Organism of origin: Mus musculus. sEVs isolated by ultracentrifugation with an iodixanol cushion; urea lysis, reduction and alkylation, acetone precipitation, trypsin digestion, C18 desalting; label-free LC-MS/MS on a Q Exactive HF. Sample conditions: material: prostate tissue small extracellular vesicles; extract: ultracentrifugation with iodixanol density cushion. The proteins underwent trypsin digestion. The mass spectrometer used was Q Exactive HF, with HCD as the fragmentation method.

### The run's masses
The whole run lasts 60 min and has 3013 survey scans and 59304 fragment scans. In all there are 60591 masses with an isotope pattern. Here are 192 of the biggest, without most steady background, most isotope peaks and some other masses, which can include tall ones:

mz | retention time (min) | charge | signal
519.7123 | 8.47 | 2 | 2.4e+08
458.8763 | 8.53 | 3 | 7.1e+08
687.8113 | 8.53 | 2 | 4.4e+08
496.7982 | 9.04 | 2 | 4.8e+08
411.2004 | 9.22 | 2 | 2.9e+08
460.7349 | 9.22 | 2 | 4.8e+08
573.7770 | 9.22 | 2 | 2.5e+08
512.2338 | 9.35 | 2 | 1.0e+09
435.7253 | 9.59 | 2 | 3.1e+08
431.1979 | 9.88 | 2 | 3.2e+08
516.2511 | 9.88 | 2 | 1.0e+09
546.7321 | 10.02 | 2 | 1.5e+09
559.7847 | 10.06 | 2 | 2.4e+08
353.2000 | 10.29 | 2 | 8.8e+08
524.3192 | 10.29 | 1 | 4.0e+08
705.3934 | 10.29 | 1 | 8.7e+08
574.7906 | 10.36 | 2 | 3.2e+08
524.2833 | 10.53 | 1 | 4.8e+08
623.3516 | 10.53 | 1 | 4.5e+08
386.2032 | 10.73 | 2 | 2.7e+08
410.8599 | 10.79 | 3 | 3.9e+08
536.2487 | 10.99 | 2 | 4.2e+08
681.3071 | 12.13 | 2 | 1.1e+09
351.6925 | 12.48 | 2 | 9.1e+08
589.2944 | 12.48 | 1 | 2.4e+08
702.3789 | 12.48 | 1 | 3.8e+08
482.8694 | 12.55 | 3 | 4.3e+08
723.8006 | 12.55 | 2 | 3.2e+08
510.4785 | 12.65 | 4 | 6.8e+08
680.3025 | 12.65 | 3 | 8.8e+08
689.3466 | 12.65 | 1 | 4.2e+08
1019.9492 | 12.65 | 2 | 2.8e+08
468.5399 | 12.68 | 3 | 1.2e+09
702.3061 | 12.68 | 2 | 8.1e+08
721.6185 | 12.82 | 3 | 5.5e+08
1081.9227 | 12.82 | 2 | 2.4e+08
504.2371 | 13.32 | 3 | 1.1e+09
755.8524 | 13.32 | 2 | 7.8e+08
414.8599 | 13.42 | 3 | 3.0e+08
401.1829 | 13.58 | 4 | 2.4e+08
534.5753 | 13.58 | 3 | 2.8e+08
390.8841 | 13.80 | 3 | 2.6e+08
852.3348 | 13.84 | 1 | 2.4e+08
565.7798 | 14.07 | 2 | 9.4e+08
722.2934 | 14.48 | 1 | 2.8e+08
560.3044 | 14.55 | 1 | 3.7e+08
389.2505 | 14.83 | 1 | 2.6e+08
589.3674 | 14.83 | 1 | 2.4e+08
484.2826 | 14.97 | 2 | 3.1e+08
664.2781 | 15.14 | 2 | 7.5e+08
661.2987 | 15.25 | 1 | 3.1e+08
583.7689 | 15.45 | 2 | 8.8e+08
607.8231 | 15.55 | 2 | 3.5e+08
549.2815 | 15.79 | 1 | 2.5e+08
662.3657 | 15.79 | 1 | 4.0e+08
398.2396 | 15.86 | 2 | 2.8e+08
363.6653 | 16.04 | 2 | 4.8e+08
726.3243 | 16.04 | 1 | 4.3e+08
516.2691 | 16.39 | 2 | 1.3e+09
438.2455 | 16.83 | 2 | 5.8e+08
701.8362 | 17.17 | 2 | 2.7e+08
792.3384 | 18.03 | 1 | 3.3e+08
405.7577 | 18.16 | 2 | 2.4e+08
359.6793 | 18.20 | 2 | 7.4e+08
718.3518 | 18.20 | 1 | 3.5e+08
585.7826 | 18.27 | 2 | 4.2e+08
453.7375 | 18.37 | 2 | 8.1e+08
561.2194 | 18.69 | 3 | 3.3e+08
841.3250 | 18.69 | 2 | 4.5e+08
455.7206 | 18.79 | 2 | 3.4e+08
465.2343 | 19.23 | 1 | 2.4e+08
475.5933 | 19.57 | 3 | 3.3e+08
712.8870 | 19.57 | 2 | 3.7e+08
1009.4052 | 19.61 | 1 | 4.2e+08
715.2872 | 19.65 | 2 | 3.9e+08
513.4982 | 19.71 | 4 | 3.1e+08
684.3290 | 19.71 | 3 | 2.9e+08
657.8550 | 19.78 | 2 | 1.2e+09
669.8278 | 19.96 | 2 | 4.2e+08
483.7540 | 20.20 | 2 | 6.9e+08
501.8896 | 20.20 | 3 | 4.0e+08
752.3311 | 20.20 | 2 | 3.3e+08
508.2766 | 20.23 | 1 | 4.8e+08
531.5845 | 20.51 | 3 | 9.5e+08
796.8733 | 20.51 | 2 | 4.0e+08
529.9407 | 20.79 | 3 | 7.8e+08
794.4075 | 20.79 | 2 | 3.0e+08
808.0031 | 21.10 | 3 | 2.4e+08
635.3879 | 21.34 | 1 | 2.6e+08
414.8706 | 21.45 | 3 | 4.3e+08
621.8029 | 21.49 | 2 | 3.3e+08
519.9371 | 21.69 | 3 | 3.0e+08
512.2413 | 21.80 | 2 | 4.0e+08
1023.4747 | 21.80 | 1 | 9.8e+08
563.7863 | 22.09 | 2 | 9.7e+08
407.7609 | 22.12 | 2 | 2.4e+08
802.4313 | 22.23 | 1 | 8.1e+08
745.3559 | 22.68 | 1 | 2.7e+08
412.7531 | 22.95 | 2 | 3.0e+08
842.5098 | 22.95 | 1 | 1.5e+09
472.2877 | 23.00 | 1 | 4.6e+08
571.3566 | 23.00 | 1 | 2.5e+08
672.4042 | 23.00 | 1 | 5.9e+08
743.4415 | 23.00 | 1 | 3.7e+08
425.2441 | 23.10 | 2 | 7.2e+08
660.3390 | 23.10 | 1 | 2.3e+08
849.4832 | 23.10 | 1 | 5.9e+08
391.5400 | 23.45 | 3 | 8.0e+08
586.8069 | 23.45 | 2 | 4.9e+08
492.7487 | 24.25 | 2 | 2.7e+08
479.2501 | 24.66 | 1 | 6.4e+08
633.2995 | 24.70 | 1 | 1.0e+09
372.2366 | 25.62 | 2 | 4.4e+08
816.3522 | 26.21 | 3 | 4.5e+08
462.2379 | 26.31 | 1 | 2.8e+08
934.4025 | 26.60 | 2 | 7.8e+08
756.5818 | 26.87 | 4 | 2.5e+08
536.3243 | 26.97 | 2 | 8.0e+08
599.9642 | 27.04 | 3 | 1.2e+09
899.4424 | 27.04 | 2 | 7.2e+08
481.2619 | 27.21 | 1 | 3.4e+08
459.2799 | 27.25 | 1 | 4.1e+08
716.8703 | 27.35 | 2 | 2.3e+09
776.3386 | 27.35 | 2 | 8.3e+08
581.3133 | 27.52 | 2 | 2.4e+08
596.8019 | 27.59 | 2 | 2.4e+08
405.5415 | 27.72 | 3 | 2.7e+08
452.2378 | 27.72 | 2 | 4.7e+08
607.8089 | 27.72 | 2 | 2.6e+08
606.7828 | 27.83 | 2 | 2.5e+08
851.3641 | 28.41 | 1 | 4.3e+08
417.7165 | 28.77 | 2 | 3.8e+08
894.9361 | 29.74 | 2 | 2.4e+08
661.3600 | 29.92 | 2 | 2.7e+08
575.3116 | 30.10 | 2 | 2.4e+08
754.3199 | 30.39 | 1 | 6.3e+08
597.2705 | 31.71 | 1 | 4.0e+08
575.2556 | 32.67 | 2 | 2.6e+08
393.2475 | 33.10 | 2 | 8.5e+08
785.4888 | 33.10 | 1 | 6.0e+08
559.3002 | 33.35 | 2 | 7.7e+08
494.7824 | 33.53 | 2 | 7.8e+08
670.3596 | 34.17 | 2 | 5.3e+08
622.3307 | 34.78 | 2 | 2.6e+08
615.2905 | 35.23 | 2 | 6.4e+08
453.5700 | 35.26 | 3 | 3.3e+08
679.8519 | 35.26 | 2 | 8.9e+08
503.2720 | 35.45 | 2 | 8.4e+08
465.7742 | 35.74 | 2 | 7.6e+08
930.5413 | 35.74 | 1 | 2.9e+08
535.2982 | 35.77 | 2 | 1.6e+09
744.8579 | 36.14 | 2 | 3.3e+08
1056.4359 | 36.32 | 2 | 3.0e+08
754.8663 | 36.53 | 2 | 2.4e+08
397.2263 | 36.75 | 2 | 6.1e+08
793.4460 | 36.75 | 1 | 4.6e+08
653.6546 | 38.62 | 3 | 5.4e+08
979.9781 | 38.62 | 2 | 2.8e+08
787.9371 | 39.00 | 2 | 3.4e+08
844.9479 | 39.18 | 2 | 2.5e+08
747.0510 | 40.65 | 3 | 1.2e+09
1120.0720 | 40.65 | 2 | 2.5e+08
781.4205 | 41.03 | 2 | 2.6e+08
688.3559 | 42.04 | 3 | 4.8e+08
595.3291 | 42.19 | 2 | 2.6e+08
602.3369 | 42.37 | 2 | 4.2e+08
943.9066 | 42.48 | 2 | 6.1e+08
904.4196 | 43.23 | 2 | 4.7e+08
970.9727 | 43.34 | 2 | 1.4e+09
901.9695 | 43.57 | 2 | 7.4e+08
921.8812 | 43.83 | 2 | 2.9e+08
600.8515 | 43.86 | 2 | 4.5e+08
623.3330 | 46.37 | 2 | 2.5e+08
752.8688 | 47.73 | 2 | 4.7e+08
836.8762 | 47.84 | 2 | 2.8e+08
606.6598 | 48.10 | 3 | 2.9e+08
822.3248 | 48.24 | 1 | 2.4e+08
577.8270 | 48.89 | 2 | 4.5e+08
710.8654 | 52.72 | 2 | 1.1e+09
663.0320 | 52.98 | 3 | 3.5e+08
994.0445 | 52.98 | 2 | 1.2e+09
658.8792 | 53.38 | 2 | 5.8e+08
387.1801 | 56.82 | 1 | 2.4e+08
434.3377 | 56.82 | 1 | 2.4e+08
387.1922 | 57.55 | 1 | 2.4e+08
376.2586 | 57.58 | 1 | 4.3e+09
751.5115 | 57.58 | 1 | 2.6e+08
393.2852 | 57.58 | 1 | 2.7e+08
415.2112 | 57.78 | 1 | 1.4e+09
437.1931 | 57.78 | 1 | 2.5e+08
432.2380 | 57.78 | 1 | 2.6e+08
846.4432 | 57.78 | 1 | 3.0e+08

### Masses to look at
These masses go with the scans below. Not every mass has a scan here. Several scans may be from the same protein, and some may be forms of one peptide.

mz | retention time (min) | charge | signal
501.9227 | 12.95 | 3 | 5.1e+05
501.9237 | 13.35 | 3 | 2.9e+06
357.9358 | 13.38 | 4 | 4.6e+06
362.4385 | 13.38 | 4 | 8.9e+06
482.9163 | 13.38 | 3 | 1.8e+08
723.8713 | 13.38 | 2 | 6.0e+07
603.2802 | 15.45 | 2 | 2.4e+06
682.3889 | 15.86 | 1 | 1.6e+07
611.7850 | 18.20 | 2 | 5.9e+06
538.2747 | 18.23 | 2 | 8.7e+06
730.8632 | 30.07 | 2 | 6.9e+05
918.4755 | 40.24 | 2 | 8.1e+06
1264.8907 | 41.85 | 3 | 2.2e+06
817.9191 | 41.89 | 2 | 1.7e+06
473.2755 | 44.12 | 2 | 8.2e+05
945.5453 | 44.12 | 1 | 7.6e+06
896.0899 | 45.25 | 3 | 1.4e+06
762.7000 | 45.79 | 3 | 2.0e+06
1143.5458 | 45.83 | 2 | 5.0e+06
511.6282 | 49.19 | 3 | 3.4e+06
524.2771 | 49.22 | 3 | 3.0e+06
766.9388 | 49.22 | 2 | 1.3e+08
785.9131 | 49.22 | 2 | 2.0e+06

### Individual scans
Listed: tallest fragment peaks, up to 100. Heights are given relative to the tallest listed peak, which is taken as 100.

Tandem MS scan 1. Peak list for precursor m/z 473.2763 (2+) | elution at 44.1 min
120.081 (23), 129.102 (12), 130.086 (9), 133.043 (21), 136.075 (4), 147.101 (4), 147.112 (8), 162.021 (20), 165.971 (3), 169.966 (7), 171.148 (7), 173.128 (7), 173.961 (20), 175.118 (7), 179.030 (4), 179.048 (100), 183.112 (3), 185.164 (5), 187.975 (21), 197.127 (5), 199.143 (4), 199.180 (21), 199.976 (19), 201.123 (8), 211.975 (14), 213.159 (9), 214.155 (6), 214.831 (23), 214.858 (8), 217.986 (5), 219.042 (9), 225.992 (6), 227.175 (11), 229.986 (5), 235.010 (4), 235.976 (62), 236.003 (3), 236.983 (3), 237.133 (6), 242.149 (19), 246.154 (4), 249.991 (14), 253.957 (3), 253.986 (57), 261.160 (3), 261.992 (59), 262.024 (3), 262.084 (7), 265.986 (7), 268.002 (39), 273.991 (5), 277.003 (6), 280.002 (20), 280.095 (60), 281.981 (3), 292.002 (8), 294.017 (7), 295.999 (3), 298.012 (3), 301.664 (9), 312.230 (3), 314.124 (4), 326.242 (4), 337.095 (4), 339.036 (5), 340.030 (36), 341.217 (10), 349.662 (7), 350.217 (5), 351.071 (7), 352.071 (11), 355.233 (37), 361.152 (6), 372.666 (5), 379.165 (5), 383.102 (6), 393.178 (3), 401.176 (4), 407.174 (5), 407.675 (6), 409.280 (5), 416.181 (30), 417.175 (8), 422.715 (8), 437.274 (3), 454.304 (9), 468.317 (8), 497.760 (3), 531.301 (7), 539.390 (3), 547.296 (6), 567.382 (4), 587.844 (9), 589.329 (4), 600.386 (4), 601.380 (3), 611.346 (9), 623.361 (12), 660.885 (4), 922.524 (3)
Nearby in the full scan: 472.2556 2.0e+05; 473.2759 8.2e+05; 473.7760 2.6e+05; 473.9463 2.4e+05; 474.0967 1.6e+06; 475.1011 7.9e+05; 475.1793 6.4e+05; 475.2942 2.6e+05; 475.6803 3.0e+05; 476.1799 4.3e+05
Fragment ions:
179.048,y1
280.095,y2
379.165,y3
227.175,b2
355.233,b3
468.317,b4
567.382,b5
262.084,y2-H2O
361.152,y3-H2O
199.180,a2
539.390,a5
341.217,internal QIV
454.304,internal LQIV
133.043,Imm-C(cam)
Candidate sequences:
#1 LLQIVVTC(+57.02): high

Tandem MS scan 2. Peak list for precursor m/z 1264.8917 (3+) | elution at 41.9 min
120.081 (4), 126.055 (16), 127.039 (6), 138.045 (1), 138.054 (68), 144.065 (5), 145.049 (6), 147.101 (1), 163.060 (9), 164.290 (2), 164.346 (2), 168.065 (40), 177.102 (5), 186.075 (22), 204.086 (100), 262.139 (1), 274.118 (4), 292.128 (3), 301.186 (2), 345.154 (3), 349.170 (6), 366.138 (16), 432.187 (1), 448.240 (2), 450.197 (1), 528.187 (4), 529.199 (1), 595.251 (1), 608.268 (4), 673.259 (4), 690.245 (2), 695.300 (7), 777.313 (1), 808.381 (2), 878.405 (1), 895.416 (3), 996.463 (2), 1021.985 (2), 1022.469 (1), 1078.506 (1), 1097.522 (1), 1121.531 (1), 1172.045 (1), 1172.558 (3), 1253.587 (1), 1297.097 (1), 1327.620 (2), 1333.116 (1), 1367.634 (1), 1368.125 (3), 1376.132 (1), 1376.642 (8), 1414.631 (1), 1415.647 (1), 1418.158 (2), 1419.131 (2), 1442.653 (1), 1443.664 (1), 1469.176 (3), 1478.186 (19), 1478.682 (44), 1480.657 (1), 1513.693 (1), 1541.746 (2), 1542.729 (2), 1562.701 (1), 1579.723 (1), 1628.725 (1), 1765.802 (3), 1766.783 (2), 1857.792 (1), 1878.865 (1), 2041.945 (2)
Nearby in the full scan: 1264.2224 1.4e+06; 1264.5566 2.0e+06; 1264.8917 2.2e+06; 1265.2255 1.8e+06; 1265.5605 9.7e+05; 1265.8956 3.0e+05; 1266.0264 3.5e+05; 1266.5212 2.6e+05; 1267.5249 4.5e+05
Fragment ions:
262.139,y2
349.170,y3
448.240,y4
608.268,y5
695.300,y6
808.381,y7
895.416,y8
996.463,y9
1562.701,y14
292.128,b3
450.197,b5
1327.620,b12
1442.653,b13
274.118,b3-H2O
345.154,b4-H2O
432.187,b5-H2O
595.251,b6-H2O
1172.558,b11-H2O
177.102,a2
138.054,oxonium HexNAc fragment
144.065,oxonium HexNAc fragment
168.065,oxonium HexNAc-2H2O
186.075,oxonium HexNAc-H2O
204.086,oxonium HexNAc
366.138,oxonium HexHexNAc
528.187,oxonium Hex2HexNAc
1376.642,Y0++
1478.186,Y1++
1579.723,Y2++
120.081,Imm-F
1443.664,b13 M+1
1478.682,Y1++ M+1
Candidate sequences:
#1 GFSASYTSIYIHDVNTTSLSC(+57.02)VSDK, glycosylated (about 1038 Da of glycan, composition uncertain), taking the precursor as the M+2 isotope peak: fairly high

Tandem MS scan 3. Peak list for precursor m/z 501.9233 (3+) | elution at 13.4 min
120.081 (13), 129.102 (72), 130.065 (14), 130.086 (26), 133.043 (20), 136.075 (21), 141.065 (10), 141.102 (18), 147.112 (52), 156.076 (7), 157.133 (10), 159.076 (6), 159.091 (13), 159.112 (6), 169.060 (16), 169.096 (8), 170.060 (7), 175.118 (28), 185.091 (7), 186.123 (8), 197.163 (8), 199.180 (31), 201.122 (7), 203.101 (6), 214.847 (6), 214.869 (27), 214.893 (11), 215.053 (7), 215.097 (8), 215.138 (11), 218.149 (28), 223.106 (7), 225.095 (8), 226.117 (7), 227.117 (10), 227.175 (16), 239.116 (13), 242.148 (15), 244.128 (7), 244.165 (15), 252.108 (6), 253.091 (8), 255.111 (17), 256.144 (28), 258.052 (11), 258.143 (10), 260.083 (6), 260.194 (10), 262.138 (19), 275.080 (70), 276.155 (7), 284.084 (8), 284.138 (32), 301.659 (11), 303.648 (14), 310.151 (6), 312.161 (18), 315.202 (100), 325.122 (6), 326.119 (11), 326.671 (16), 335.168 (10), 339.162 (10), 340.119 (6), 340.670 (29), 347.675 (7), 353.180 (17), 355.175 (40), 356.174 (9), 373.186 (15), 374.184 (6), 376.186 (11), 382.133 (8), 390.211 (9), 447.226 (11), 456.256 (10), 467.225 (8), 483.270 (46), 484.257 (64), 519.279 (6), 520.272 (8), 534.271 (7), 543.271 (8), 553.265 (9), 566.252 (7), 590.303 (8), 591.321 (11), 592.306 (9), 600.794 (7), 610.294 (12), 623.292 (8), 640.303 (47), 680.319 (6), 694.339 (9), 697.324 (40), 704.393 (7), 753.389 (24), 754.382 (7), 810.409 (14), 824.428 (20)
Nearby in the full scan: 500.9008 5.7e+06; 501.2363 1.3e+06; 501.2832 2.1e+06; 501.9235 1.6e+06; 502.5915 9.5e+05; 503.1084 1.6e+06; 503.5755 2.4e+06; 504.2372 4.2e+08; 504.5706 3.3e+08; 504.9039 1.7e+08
Fragment ions:
175.118,y1
390.211,y3
553.265,y4
640.303,y5
753.389,y6
824.428,y7
543.271,b4
340.670,b5++
376.186,b6++
373.186,y3-NH3
136.075,Imm-Y
Candidate sequences:
#1 KIE(+57.02)DHAISYTNR: very low
#2 KIED(+57.02)HAISYTNR: very low
#3 KIEDH(+57.02)AISYTNR: very low
The peaks do not settle the modification site.

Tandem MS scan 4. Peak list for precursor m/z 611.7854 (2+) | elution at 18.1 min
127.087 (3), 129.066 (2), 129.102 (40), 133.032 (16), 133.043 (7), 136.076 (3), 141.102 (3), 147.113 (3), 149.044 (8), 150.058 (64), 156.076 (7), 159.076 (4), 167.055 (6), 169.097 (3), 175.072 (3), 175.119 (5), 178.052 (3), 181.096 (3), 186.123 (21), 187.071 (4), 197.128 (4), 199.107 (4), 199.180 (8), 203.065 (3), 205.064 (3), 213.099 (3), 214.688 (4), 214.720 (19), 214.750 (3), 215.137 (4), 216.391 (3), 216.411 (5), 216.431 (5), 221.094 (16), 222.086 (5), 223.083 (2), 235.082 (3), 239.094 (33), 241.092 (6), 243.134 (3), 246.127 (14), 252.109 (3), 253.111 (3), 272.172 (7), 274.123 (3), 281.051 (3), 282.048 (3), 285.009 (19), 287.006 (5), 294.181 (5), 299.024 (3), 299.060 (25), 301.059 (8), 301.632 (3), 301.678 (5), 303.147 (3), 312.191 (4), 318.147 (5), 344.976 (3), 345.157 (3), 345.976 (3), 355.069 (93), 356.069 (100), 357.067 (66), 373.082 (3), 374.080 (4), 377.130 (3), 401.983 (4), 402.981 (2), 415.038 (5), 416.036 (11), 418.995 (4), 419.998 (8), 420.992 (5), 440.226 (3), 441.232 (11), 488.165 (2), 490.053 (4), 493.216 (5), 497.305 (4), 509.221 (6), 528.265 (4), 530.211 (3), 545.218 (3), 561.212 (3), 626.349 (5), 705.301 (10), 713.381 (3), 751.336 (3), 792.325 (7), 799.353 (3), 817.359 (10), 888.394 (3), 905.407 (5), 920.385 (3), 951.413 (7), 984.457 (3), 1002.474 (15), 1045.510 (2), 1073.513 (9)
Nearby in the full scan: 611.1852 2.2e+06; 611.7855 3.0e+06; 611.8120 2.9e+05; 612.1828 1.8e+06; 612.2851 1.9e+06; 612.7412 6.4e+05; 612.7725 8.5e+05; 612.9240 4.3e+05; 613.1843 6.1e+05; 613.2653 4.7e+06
Fragment ions:
150.058,y1
221.094,y2
186.123,b2
497.305,b5
626.349,b6
713.381,b7
1002.474,b10
1073.513,b11
169.097,b2-NH3
984.457,b10-H2O
1045.510,a11
Candidate sequences:
#1 GKPTLESSSDAM: high

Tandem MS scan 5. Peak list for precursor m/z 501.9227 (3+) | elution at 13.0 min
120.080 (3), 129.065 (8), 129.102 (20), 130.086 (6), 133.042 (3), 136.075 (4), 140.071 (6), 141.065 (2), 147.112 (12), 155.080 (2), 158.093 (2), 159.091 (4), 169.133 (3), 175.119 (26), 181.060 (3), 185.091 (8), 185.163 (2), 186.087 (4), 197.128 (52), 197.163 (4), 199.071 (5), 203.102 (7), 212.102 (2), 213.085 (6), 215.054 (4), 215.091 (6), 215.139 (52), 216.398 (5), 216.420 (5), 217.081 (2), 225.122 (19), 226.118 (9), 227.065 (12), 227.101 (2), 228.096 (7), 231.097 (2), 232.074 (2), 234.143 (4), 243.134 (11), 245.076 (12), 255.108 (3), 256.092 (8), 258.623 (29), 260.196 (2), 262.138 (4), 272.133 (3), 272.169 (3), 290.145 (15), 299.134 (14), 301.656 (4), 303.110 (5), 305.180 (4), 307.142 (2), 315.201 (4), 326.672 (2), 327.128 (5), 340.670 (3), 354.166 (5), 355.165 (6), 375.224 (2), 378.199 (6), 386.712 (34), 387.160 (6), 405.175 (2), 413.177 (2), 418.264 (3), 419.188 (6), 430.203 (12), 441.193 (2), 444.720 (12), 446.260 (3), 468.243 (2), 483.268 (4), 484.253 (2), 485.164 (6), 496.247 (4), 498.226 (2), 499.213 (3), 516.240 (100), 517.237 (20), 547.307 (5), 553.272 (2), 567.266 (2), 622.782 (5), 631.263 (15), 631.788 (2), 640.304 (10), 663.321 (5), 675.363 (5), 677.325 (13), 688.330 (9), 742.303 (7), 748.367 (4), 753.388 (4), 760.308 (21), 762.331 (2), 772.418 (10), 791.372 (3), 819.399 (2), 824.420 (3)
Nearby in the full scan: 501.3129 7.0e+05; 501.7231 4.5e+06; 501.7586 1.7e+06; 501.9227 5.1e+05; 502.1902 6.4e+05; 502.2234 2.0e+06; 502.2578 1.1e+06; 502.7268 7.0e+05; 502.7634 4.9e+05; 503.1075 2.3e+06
Fragment ions:
175.119,y1
553.272,y4
640.304,y5
753.388,y6
824.420,y7
567.266,y9++
631.788,y10++
688.330,y11++
340.670,b5++
158.093,y1-NH3
272.133,y2-NH3
622.782,y10-H2O++
468.243,b4-H2O
496.247,precursor-NH3+++
136.075,Imm-Y
Candidate sequences:
#1 KIEDH(+57.02)AISYTNR: very low
#2 KIED(+57.02)HAISYTNR: very low
The peaks do not settle the modification site.

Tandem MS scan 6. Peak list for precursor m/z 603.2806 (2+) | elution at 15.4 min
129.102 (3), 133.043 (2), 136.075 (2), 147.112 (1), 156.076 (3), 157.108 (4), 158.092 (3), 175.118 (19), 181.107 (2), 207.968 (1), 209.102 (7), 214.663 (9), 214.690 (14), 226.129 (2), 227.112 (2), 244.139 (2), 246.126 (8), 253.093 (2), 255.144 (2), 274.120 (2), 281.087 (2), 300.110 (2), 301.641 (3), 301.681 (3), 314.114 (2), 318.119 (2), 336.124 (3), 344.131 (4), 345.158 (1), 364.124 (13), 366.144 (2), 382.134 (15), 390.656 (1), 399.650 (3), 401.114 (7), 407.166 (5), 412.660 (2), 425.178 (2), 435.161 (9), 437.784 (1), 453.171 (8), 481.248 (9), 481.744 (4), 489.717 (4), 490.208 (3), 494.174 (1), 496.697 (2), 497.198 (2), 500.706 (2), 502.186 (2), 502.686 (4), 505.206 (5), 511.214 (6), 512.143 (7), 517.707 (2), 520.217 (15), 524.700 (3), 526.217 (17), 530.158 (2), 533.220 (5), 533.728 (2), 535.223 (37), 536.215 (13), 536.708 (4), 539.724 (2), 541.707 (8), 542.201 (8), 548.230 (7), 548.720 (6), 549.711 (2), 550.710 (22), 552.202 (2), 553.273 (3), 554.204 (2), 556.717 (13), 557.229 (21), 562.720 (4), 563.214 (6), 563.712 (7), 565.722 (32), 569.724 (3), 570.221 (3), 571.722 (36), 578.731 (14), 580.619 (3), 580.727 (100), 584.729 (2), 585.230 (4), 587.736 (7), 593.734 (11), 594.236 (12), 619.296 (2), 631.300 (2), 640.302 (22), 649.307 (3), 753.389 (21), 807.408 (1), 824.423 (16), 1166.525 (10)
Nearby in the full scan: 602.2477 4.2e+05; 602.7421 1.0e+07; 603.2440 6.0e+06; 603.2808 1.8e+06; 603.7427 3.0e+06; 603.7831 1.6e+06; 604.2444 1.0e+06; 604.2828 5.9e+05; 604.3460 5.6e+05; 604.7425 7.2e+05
Fragment ions:
175.118,y1
553.273,y4
640.302,y5
753.389,y6
824.423,y7
481.248,y8++
382.134,b3
453.171,b4
157.108,y1-H2O
158.092,y1-NH3
364.124,b3-H2O
435.161,b4-H2O
425.178,a4
136.075,Imm-Y
Candidate sequences:
#1 EDHAISYTNR: high

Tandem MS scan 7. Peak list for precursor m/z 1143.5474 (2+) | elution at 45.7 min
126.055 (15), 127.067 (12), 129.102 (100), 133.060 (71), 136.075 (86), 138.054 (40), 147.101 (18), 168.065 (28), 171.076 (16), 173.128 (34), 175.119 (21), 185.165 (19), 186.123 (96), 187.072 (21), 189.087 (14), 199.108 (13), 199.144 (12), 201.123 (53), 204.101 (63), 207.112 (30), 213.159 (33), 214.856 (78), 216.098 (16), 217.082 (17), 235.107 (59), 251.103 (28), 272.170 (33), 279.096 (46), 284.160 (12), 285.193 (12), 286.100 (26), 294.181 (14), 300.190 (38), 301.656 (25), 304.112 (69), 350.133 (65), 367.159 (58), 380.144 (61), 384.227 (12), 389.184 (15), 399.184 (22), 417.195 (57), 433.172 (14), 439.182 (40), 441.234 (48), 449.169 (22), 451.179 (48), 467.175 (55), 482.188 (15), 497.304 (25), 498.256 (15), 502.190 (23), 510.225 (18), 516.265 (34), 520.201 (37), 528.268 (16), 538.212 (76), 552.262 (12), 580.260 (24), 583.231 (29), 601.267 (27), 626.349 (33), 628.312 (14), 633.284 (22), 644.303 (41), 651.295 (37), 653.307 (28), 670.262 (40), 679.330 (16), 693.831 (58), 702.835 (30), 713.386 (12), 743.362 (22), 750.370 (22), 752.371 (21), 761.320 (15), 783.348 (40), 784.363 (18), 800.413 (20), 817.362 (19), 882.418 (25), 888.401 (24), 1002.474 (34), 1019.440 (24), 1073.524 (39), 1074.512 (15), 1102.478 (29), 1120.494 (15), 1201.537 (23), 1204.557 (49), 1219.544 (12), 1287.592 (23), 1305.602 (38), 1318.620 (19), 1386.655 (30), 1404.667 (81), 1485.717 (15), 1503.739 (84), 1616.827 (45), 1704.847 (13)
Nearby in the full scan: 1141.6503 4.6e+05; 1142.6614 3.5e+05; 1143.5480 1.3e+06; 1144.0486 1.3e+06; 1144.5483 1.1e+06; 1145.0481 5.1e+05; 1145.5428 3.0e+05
Relative to scan 4, this peptide measures about 1063.52 Da heavier. The peaks in common include scan 4's b2, b5, b6, b7, b10 and b11.
Fragment ions:
133.060,y1
204.101,y2
367.159,y3
482.188,y4
583.231,y5
670.262,y6
783.348,y7
882.418,y8
186.123,b2
384.227,b4
497.304,b5
626.349,b6
713.386,b7
800.413,b8
1002.474,b10
1073.524,b11
1204.557,b12
1305.602,b13
653.307,b13++
1404.667,b14
702.835,b14++
1503.739,b15
752.371,b15++
1616.827,b16
187.072,y2-NH3
350.133,y3-NH3
1287.592,b13-H2O
644.303,b13-H2O++
1386.655,b14-H2O
693.831,b14-H2O++
1485.717,b15-H2O
743.362,b15-H2O++
171.076,internal ST-H2O
173.128,internal TV-CO
185.165,internal VL-CO
189.087,internal ST
199.108,internal PT
199.144,internal VV
201.123,internal TV
207.112,internal YA-CO
213.159,internal VL
217.082,internal ES
235.107,internal YA
251.103,internal DY-CO
279.096,internal DY
300.190,internal TVV
304.112,internal ESS
380.144,internal TDY
417.195,internal LESS
441.234,internal PTLE
451.179,internal TDYA
467.175,internal STDY
528.268,internal PTLES
136.075,Imm-Y
Candidate sequences:
#1 GKPTLESSSDAMTVVLSTDYAN: high

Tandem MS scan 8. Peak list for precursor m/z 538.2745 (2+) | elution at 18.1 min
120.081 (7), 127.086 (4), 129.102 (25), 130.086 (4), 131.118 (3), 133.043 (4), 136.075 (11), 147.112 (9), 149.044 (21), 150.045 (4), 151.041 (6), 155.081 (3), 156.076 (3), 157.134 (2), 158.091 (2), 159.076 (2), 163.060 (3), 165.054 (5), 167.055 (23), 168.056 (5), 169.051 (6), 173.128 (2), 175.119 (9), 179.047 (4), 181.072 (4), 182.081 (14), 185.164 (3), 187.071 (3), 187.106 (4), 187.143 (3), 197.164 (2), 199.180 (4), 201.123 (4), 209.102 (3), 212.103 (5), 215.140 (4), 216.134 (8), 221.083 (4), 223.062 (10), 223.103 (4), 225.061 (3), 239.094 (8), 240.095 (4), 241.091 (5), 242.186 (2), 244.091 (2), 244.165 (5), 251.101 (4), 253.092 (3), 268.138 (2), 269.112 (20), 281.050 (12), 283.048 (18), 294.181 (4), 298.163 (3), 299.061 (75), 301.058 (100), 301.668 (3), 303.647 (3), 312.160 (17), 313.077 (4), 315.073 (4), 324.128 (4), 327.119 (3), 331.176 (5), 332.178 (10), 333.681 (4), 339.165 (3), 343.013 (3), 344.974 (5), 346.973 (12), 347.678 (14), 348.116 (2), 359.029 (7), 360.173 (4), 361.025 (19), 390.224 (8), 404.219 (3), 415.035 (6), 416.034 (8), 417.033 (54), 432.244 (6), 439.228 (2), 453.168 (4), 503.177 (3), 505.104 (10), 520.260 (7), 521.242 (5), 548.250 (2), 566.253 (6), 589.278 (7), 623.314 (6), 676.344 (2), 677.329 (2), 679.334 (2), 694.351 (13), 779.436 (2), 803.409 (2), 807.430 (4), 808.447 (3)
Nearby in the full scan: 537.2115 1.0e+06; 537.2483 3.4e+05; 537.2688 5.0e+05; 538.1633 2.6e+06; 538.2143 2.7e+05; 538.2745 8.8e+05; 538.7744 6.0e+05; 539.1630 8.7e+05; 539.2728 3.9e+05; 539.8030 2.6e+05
Fragment ions:
182.081,y1
269.112,y2
242.186,b2
623.314,b5
312.160,b5++
694.351,b6
347.678,b6++
807.430,b7
404.219,b7++
251.101,y2-H2O
303.647,b5-NH3++
676.344,b6-H2O
677.329,b6-NH3
339.165,b6-NH3++
439.228,b8-NH3++
779.436,a7
136.075,Imm-Y
Candidate sequences:
#1 KIEDHAISY: low

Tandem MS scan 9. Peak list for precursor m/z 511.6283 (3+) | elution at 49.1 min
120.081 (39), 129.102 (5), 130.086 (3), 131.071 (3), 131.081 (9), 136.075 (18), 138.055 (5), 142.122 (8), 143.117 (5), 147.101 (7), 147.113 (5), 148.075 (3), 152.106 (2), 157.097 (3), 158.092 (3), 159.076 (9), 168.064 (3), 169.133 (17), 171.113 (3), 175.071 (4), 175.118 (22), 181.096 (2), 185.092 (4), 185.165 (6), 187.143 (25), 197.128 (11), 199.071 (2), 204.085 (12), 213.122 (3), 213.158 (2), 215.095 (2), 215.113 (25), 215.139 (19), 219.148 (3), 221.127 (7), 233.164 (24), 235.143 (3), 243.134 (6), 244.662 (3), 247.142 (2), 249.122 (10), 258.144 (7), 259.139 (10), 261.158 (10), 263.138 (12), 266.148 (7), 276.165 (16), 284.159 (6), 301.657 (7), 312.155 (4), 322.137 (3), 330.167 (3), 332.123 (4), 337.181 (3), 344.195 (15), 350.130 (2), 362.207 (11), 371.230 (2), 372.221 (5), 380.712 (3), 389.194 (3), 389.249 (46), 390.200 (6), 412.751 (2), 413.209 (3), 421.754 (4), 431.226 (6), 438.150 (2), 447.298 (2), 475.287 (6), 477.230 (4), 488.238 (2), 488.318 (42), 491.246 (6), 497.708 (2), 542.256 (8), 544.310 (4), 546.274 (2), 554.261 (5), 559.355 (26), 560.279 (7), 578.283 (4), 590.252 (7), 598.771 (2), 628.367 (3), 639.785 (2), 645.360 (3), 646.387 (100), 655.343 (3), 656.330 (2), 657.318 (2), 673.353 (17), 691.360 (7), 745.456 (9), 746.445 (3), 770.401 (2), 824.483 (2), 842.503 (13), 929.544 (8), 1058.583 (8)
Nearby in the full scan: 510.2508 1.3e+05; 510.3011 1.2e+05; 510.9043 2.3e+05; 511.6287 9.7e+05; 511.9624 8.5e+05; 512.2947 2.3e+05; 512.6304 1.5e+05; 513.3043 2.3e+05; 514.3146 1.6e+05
Fragment ions:
175.118,y1
276.165,y2
389.249,y3
488.318,y4
244.662,y4++
559.355,y5
646.387,y6
745.456,y7
842.503,y8
421.754,y8++
929.544,y9
1058.583,y10
215.139,b2
362.207,b3
475.287,b4
691.360,b6
158.092,y1-NH3
259.139,y2-NH3
372.221,y3-NH3
412.751,y8-H2O++
197.128,b2-H2O
344.195,b3-H2O
673.353,b6-H2O
770.401,b7-H2O
187.143,a2
447.298,a4
131.081,internal SA-CO
143.117,internal AV-CO
157.097,internal SP-CO
159.076,internal SA
171.113,internal AV
185.092,internal SP
185.165,internal VI-CO
213.158,internal VI
221.127,internal TF-CO
233.164,internal FI-CO
243.134,internal IE
249.122,internal TF
258.144,internal VSA
261.158,internal FI
266.148,internal SPV-H2O
284.159,internal SPV
312.155,internal IES-H2O
330.167,internal IES
371.230,internal SAVI
390.200,internal FIE
477.230,internal FIES
491.246,internal TFIE
120.081,Imm-F
Candidate sequences:
#1 ITFIESPVSAVITR: high

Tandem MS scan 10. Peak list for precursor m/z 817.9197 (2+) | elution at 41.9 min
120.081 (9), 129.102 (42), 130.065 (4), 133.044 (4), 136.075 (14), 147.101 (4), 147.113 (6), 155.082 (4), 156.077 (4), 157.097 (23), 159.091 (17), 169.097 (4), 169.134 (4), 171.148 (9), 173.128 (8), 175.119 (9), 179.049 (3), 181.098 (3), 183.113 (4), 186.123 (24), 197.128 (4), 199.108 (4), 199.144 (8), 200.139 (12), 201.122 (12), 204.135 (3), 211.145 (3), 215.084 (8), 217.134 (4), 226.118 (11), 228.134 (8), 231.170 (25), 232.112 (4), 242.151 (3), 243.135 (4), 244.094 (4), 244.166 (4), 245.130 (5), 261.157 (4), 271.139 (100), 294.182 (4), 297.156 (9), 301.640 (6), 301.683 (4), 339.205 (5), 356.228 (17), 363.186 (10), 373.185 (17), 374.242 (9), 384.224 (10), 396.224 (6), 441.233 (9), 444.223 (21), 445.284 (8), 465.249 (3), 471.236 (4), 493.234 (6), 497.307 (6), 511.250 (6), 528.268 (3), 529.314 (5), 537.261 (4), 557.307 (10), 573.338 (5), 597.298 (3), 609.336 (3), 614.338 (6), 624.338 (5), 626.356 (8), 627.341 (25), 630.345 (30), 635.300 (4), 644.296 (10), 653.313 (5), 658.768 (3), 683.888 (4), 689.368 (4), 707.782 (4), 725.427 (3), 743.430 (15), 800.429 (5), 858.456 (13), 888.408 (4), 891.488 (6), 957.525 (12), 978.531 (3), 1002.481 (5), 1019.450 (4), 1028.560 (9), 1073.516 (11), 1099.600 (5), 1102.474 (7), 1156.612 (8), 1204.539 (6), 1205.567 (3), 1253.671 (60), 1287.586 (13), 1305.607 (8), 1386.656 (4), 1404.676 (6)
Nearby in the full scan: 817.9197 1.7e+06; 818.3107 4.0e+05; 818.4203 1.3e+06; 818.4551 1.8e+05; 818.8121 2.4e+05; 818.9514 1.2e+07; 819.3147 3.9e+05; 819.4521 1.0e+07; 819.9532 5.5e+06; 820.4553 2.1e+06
Relative to scan 4, this peptide measures about 412.27 Da heavier. Shared peaks include that scan's b2, b5, b6, b10 and b11.
Fragment ions:
231.170,y2
186.123,b2
384.224,b4
497.307,b5
626.356,b6
800.429,b8
444.223,b9++
1002.481,b10
1073.516,b11
537.261,b11++
1204.539,b12
1305.607,b13
653.313,b13++
1404.676,b14
169.097,b2-NH3
609.336,b6-NH3
493.234,b10-NH3++
1287.586,b13-H2O
644.296,b13-H2O++
1386.656,b14-H2O
356.228,a4
Candidate sequences:
#1 GKPTLESSSDAMTVVL: high

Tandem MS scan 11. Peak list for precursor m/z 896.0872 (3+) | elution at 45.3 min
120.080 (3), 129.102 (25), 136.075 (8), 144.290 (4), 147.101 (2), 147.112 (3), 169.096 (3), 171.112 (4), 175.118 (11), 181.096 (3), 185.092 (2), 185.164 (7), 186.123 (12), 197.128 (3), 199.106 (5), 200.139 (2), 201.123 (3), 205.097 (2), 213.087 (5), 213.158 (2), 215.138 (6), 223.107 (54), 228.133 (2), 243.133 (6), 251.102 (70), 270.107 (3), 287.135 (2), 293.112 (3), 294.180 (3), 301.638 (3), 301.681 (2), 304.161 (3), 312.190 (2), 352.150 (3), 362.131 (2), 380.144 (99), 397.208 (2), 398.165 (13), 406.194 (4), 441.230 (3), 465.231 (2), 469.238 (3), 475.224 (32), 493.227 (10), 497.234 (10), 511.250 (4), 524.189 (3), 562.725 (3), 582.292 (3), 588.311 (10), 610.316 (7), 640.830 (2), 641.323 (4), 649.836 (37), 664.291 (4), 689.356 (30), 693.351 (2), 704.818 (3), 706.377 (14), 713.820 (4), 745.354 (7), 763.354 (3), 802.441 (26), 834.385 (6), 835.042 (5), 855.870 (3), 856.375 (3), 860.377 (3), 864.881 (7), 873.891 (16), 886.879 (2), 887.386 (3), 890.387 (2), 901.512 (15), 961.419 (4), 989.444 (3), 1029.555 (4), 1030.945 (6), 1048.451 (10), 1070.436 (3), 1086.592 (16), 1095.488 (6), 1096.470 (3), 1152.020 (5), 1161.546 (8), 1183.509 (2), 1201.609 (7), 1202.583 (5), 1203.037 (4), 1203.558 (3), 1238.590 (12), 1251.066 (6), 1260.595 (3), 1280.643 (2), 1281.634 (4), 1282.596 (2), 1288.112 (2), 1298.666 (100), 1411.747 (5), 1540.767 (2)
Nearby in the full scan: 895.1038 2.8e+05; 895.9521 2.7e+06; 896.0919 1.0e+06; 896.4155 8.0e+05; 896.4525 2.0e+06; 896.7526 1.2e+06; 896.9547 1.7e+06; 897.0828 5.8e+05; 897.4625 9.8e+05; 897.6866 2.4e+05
Fragment ions:
147.112,y1
397.208,y3
199.106,y3++
511.250,y4
582.292,y5
745.354,y6
860.377,y7
961.419,y8
1048.451,y9
1161.546,y10
1260.595,y11
1030.945,y19++
1152.020,y21++
1251.066,y23++
834.385,y23+++
186.123,b2
1095.488,b11
664.291,b13++
713.820,b14++
763.354,b15++
129.102,y1-H2O
169.096,b2-NH3
704.818,b14-H2O++
136.075,Imm-Y
Candidate sequences:
#1 GKPTLESSSDAMTVVLSTDYANSYK + a sodium ion in place of a proton (+21.982 Da) (site open): low

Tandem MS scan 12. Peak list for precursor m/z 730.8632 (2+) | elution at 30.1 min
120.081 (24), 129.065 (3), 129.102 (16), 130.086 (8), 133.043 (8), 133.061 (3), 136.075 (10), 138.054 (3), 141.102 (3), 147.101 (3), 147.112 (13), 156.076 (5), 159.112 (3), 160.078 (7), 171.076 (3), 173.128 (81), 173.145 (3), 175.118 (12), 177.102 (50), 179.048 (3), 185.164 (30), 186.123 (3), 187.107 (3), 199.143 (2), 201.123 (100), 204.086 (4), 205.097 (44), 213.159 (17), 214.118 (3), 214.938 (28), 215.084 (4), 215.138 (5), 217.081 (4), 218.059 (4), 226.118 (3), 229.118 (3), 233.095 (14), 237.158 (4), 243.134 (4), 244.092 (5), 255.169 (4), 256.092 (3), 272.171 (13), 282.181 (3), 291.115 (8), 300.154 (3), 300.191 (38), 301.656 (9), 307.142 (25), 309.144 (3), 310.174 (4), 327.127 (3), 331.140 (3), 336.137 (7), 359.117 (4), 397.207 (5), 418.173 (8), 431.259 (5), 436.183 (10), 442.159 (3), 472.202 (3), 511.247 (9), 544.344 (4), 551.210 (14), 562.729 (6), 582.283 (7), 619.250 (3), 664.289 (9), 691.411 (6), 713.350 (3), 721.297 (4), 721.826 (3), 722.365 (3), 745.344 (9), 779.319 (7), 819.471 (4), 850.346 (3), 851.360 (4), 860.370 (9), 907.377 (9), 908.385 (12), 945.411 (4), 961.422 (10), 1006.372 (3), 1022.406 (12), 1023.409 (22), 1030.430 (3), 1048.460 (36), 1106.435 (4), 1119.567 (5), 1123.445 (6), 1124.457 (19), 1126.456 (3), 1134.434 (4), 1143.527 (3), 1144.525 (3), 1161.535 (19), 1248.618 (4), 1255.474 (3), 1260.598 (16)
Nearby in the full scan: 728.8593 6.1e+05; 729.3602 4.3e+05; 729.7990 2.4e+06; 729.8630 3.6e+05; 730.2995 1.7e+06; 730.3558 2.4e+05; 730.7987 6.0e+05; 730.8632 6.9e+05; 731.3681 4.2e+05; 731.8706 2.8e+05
Fragment ions:
147.112,y1
310.174,y2
397.207,y3
511.247,y4
582.283,y5
745.344,y6
860.370,y7
961.422,y8
1048.460,y9
1161.535,y10
1260.598,y11
201.123,b2
300.191,b3
129.102,y1-H2O
130.086,y1-NH3
472.202,y8-H2O++
1030.430,y9-H2O
1143.527,y10-H2O
1144.525,y10-NH3
282.181,b3-H2O
173.128,a2
436.183,internal YANS
136.075,Imm-Y
Candidate sequences:
#1 TVVLSTDYANSYK: fairly high

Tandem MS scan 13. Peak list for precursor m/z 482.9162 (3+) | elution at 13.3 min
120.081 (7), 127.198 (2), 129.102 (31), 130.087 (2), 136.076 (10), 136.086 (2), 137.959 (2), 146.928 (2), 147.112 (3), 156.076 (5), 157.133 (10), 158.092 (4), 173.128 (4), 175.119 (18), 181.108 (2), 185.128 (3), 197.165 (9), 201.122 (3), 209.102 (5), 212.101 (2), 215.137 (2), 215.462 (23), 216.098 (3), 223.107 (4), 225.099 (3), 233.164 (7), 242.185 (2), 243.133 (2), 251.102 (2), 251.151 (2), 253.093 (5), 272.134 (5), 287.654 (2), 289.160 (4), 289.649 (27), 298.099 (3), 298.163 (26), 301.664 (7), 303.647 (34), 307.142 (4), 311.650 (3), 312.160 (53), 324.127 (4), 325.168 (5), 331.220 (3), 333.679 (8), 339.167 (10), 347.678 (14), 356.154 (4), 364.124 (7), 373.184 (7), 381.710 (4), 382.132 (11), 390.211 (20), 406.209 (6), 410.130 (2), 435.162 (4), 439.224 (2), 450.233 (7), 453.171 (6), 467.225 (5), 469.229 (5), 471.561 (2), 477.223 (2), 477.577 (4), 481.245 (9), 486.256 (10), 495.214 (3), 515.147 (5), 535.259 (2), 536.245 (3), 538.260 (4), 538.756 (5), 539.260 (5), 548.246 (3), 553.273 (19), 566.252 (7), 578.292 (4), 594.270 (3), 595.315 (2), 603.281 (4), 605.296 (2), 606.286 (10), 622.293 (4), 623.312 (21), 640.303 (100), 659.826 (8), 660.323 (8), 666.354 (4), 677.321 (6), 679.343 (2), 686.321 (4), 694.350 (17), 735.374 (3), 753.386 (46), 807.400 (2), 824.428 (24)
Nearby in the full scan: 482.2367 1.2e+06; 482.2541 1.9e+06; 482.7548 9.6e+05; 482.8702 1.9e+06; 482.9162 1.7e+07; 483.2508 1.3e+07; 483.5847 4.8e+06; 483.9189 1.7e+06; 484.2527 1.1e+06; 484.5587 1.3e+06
Compared with scan 6, this peptide measures about 241.18 Da heavier. The peaks in common include scan 6's y1, y4, y5, y6, y7 and y8++. Shifted by that mass: scan 6's b3 to 623.312 (b5 here), b4 to 694.350 (b6 here).
Fragment ions:
175.119,y1
289.160,y2
390.211,y3
553.273,y4
640.303,y5
753.386,y6
824.428,y7
481.245,y8++
538.756,y9++
603.281,y10++
659.826,y11++
242.185,b2
486.256,b4
623.312,b5
312.160,b5++
694.350,b6
347.678,b6++
158.092,y1-NH3
272.134,y2-NH3
373.184,y3-NH3
535.259,y4-H2O
536.245,y4-NH3
622.293,y5-H2O
311.650,y5-H2O++
735.374,y6-H2O
807.400,y7-NH3
594.270,y10-H2O++
469.229,b4-NH3
605.296,b5-H2O
606.286,b5-NH3
303.647,b5-NH3++
677.321,b6-NH3
339.167,b6-NH3++
439.224,b8-NH3++
595.315,a5
666.354,a6
157.133,internal AI-CO
173.128,internal IS-CO
181.108,internal HA-CO
185.128,internal AI
201.122,internal IS
209.102,internal HA
215.137,internal IE-CO
216.098,internal TN
223.107,internal SY-CO
225.099,internal DH-CO
243.133,internal IE
251.102,internal SY
253.093,internal DH
324.127,internal DHA
364.124,internal EDH-H2O
382.132,internal EDH
453.171,internal EDHA
136.076,Imm-Y
539.260,y9++ M+1
660.323,y11++ M+1
Candidate sequences:
#1 KIEDHAISYTNR: high

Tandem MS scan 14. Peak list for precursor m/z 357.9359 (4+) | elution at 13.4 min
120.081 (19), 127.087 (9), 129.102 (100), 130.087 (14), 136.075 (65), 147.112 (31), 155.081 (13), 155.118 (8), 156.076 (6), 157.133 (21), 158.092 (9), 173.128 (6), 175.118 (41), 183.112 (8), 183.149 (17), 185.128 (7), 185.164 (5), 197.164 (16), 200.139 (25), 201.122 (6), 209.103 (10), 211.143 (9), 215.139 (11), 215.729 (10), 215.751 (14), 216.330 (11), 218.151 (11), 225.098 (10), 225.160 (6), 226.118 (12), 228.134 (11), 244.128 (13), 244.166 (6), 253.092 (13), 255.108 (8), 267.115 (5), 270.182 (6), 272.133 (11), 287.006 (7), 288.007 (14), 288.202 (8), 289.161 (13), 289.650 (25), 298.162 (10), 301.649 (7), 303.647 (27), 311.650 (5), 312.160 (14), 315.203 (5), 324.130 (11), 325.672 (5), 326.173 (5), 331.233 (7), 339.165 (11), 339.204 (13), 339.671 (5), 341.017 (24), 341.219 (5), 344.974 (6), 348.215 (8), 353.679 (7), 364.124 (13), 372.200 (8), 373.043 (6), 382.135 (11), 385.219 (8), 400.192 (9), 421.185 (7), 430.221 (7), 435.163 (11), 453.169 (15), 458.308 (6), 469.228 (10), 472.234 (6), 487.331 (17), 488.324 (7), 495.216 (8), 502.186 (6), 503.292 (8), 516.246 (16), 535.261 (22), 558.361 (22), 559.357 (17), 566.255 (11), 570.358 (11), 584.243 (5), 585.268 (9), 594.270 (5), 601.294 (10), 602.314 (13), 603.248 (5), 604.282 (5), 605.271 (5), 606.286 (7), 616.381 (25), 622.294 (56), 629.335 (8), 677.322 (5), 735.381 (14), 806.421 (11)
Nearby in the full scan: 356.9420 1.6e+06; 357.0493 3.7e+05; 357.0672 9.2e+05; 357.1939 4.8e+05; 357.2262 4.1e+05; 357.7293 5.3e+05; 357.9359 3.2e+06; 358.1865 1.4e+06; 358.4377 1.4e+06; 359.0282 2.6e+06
Against scan 13, the neutral mass is about 18.01 Da lighter. Recurring here: that scan's b5++, y1 and y2. Moved by the same mass: scan 13's y3 to 372.200, y4 to 535.261, y5 to 622.294, y6 to 735.381, y7 to 806.421.
Fragment ions:
175.118,y1
289.161,y2
372.200,y3
535.261,y4
622.294,y5
311.650,y5++
735.381,y6
806.421,y7
472.234,y8++
594.270,y10++
312.160,b5++
158.092,y1-NH3
272.133,y2-NH3
604.282,y5-H2O
605.271,y5-NH3
585.268,y10-H2O++
225.160,b2-NH3
469.228,b4-NH3
606.286,b5-NH3
303.647,b5-NH3++
677.322,b6-NH3
339.165,b6-NH3++
353.679,precursor-NH3++++
324.130,internal DHA
364.124,internal EDH-H2O
382.135,internal EDH
453.169,internal EDHA
495.216,internal IEDH
136.075,Imm-Y
Candidate sequences:
#1 KIEDHAISYT(-18.01)NR: fairly high

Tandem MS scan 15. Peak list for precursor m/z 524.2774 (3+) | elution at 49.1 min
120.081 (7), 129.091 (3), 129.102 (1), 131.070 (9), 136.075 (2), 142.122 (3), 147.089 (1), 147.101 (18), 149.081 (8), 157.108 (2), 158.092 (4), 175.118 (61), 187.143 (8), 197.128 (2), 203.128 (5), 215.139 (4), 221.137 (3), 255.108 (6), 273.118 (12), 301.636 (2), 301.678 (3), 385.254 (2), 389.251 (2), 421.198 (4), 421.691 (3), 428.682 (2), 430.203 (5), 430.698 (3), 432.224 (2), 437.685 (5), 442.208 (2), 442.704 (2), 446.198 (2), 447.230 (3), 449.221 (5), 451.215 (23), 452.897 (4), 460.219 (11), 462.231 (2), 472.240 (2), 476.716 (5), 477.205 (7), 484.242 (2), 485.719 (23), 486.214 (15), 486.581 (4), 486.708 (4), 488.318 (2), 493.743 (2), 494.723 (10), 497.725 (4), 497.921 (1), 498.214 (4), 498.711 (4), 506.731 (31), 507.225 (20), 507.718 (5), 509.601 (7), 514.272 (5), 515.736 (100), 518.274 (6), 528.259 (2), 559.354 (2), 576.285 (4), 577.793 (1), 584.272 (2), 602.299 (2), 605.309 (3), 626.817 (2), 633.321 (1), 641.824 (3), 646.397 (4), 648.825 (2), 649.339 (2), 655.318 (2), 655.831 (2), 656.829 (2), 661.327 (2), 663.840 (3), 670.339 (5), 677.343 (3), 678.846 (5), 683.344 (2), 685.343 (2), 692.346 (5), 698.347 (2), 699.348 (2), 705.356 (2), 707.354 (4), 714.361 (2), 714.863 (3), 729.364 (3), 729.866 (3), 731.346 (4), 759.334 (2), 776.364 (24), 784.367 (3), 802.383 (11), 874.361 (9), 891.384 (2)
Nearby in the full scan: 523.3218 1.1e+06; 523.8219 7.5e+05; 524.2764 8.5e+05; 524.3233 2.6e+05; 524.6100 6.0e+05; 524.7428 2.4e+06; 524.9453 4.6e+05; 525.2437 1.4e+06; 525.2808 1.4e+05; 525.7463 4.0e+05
Compared with scan 9, the neutral mass is about 37.95 Da heavier. Recurring here: that scan's b2, y1, y3, y4 and y5.
Fragment ions:
175.118,y1
389.251,y3
488.318,y4
559.354,y5
605.309,y11++
678.846,y12++
452.897,y12+++
729.364,y13++
486.581,y13+++
215.139,b2
157.108,y1-H2O
158.092,y1-NH3
197.128,b2-H2O
187.143,a2
518.274,precursor-H2O+++
120.081,Imm-F
729.866,y13++ M+1
Candidate sequences:
#1 ITFIESPVSAVITR and a calcium ion in place of two protons (+37.947 Da), position not fixed by the fragments: fairly high

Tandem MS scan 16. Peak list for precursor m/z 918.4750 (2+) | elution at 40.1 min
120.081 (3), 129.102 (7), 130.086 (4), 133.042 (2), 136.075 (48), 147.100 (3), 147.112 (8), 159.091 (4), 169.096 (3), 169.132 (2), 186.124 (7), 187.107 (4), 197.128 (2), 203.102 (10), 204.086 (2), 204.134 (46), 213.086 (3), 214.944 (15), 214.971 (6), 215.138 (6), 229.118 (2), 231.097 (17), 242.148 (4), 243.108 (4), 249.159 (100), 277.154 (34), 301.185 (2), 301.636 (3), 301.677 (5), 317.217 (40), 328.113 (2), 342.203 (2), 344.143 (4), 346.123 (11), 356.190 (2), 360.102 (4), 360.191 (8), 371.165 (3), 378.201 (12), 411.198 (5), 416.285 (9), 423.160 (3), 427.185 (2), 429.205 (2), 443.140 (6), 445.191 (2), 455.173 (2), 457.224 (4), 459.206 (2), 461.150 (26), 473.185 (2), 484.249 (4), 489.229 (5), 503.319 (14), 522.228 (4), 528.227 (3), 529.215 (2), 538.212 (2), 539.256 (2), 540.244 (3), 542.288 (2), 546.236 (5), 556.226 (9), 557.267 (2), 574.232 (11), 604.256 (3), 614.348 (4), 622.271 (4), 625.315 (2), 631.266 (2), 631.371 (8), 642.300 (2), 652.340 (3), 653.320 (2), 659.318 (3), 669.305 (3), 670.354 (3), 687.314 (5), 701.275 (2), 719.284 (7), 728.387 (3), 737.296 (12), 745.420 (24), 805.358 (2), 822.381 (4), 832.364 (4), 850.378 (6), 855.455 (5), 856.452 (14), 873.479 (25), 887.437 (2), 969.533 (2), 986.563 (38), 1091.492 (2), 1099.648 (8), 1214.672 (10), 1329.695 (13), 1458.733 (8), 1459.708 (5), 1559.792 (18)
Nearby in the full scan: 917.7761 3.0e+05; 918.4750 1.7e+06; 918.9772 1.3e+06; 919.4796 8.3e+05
Fragment ions:
147.112,y1
204.134,y2
317.217,y3
416.285,y4
503.319,y5
631.371,y6
745.420,y7
873.479,y8
986.563,y9
1099.648,y10
1214.672,y11
1329.695,y12
1458.733,y13
1559.792,y14
277.154,b2
378.201,b3
622.271,b5
737.296,b6
850.378,b7
129.102,y1-H2O
130.086,y1-NH3
186.124,y2-H2O
187.107,y2-NH3
614.348,y6-NH3
728.387,y7-NH3
855.455,y8-H2O
856.452,y8-NH3
969.533,y9-NH3
360.191,b3-H2O
489.229,b4-H2O
604.256,b5-H2O
719.284,b6-H2O
832.364,b7-H2O
249.159,a2
822.381,a7
197.128,internal IT-H2O
203.102,internal TE-CO
213.086,internal TE-H2O
215.138,internal IT
229.118,internal DI
231.097,internal TE
242.148,internal IQ
243.108,internal QN
328.113,internal TED-H2O
342.203,internal DII
344.143,internal DDI
346.123,internal TED
356.190,internal IQN
360.102,internal EDD
371.165,internal QNQ
429.205,internal NQSV
457.224,internal DDII
459.206,internal ITED
461.150,internal TEDD
473.185,internal EDDI
484.249,internal IQNQ
136.075,Imm-Y
Candidate sequences:
#1 YITEDDIIQNQSVLGK: high

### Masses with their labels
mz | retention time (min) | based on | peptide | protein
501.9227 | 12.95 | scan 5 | KIEDH(+57.02)AISYTNR (only a guess) | Cuzd1, if the peptide is right
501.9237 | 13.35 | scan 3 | KIE(+57.02)DHAISYTNR (only a guess) | Cuzd1, if the peptide is right
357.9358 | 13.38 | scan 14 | KIEDHAISYT(-18.01)NR | Cuzd1
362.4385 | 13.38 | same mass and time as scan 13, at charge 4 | KIEDHAISYTNR | Cuzd1
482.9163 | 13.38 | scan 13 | KIEDHAISYTNR | Cuzd1
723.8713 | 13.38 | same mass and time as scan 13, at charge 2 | KIEDHAISYTNR | Cuzd1
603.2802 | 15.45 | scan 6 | EDHAISYTNR | Cuzd1
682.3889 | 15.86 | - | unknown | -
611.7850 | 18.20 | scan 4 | GKPTLESSSDAM | Cuzd1
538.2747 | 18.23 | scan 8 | KIEDHAISY (uncertain) | Cuzd1, if the peptide is right
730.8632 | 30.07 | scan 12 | TVVLSTDYANSYK | Cuzd1
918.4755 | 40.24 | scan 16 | YITEDDIIQNQSVLGK | Cuzd1
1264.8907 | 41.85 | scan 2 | GFSASYTSIYIHDVNTTSLSC(+57.02)VSDK plus an N-glycan near 1038 Da; its composition is open, taking the precursor as the M+2 isotope peak | Cuzd1
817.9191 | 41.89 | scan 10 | GKPTLESSSDAMTVVL | Cuzd1
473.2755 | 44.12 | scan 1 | LLQIVVTC(+57.02) | Cuzd1
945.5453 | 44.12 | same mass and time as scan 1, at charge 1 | LLQIVVTC(+57.02) | Cuzd1
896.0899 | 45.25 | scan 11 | GKPTLESSSDAMTVVLSTDYANSYK with a sodium ion in place of a proton (+21.982 Da) (unlocalised) (only a guess) | Cuzd1, if the peptide is right
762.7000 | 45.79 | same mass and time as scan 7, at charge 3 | GKPTLESSSDAMTVVLSTDYAN | Cuzd1
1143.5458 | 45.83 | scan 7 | GKPTLESSSDAMTVVLSTDYAN | Cuzd1
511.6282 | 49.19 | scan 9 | ITFIESPVSAVITR | Cuzd1
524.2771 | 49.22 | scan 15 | ITFIESPVSAVITR, carrying a calcium ion in place of two protons (+37.947 Da) at an undetermined site | Cuzd1
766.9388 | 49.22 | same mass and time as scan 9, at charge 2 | ITFIESPVSAVITR | Cuzd1
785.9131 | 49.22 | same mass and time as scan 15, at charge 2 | ITFIESPVSAVITR with a calcium ion in place of two protons (+37.947 Da); the site is not settled | Cuzd1

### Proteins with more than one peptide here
- Scans 1, 2, 4, 6, 7, 9, 10, 12, 13, 14, 15 and 16: 10 peptides of CUB and zona pellucida-like domain-containing protein 1 (Cuzd1, P70412). These scans cover residues 232-281, 330-355, 358-365 and 377-392 of its 607 residues. Scans 3, 5, 8 and 11 may belong here too.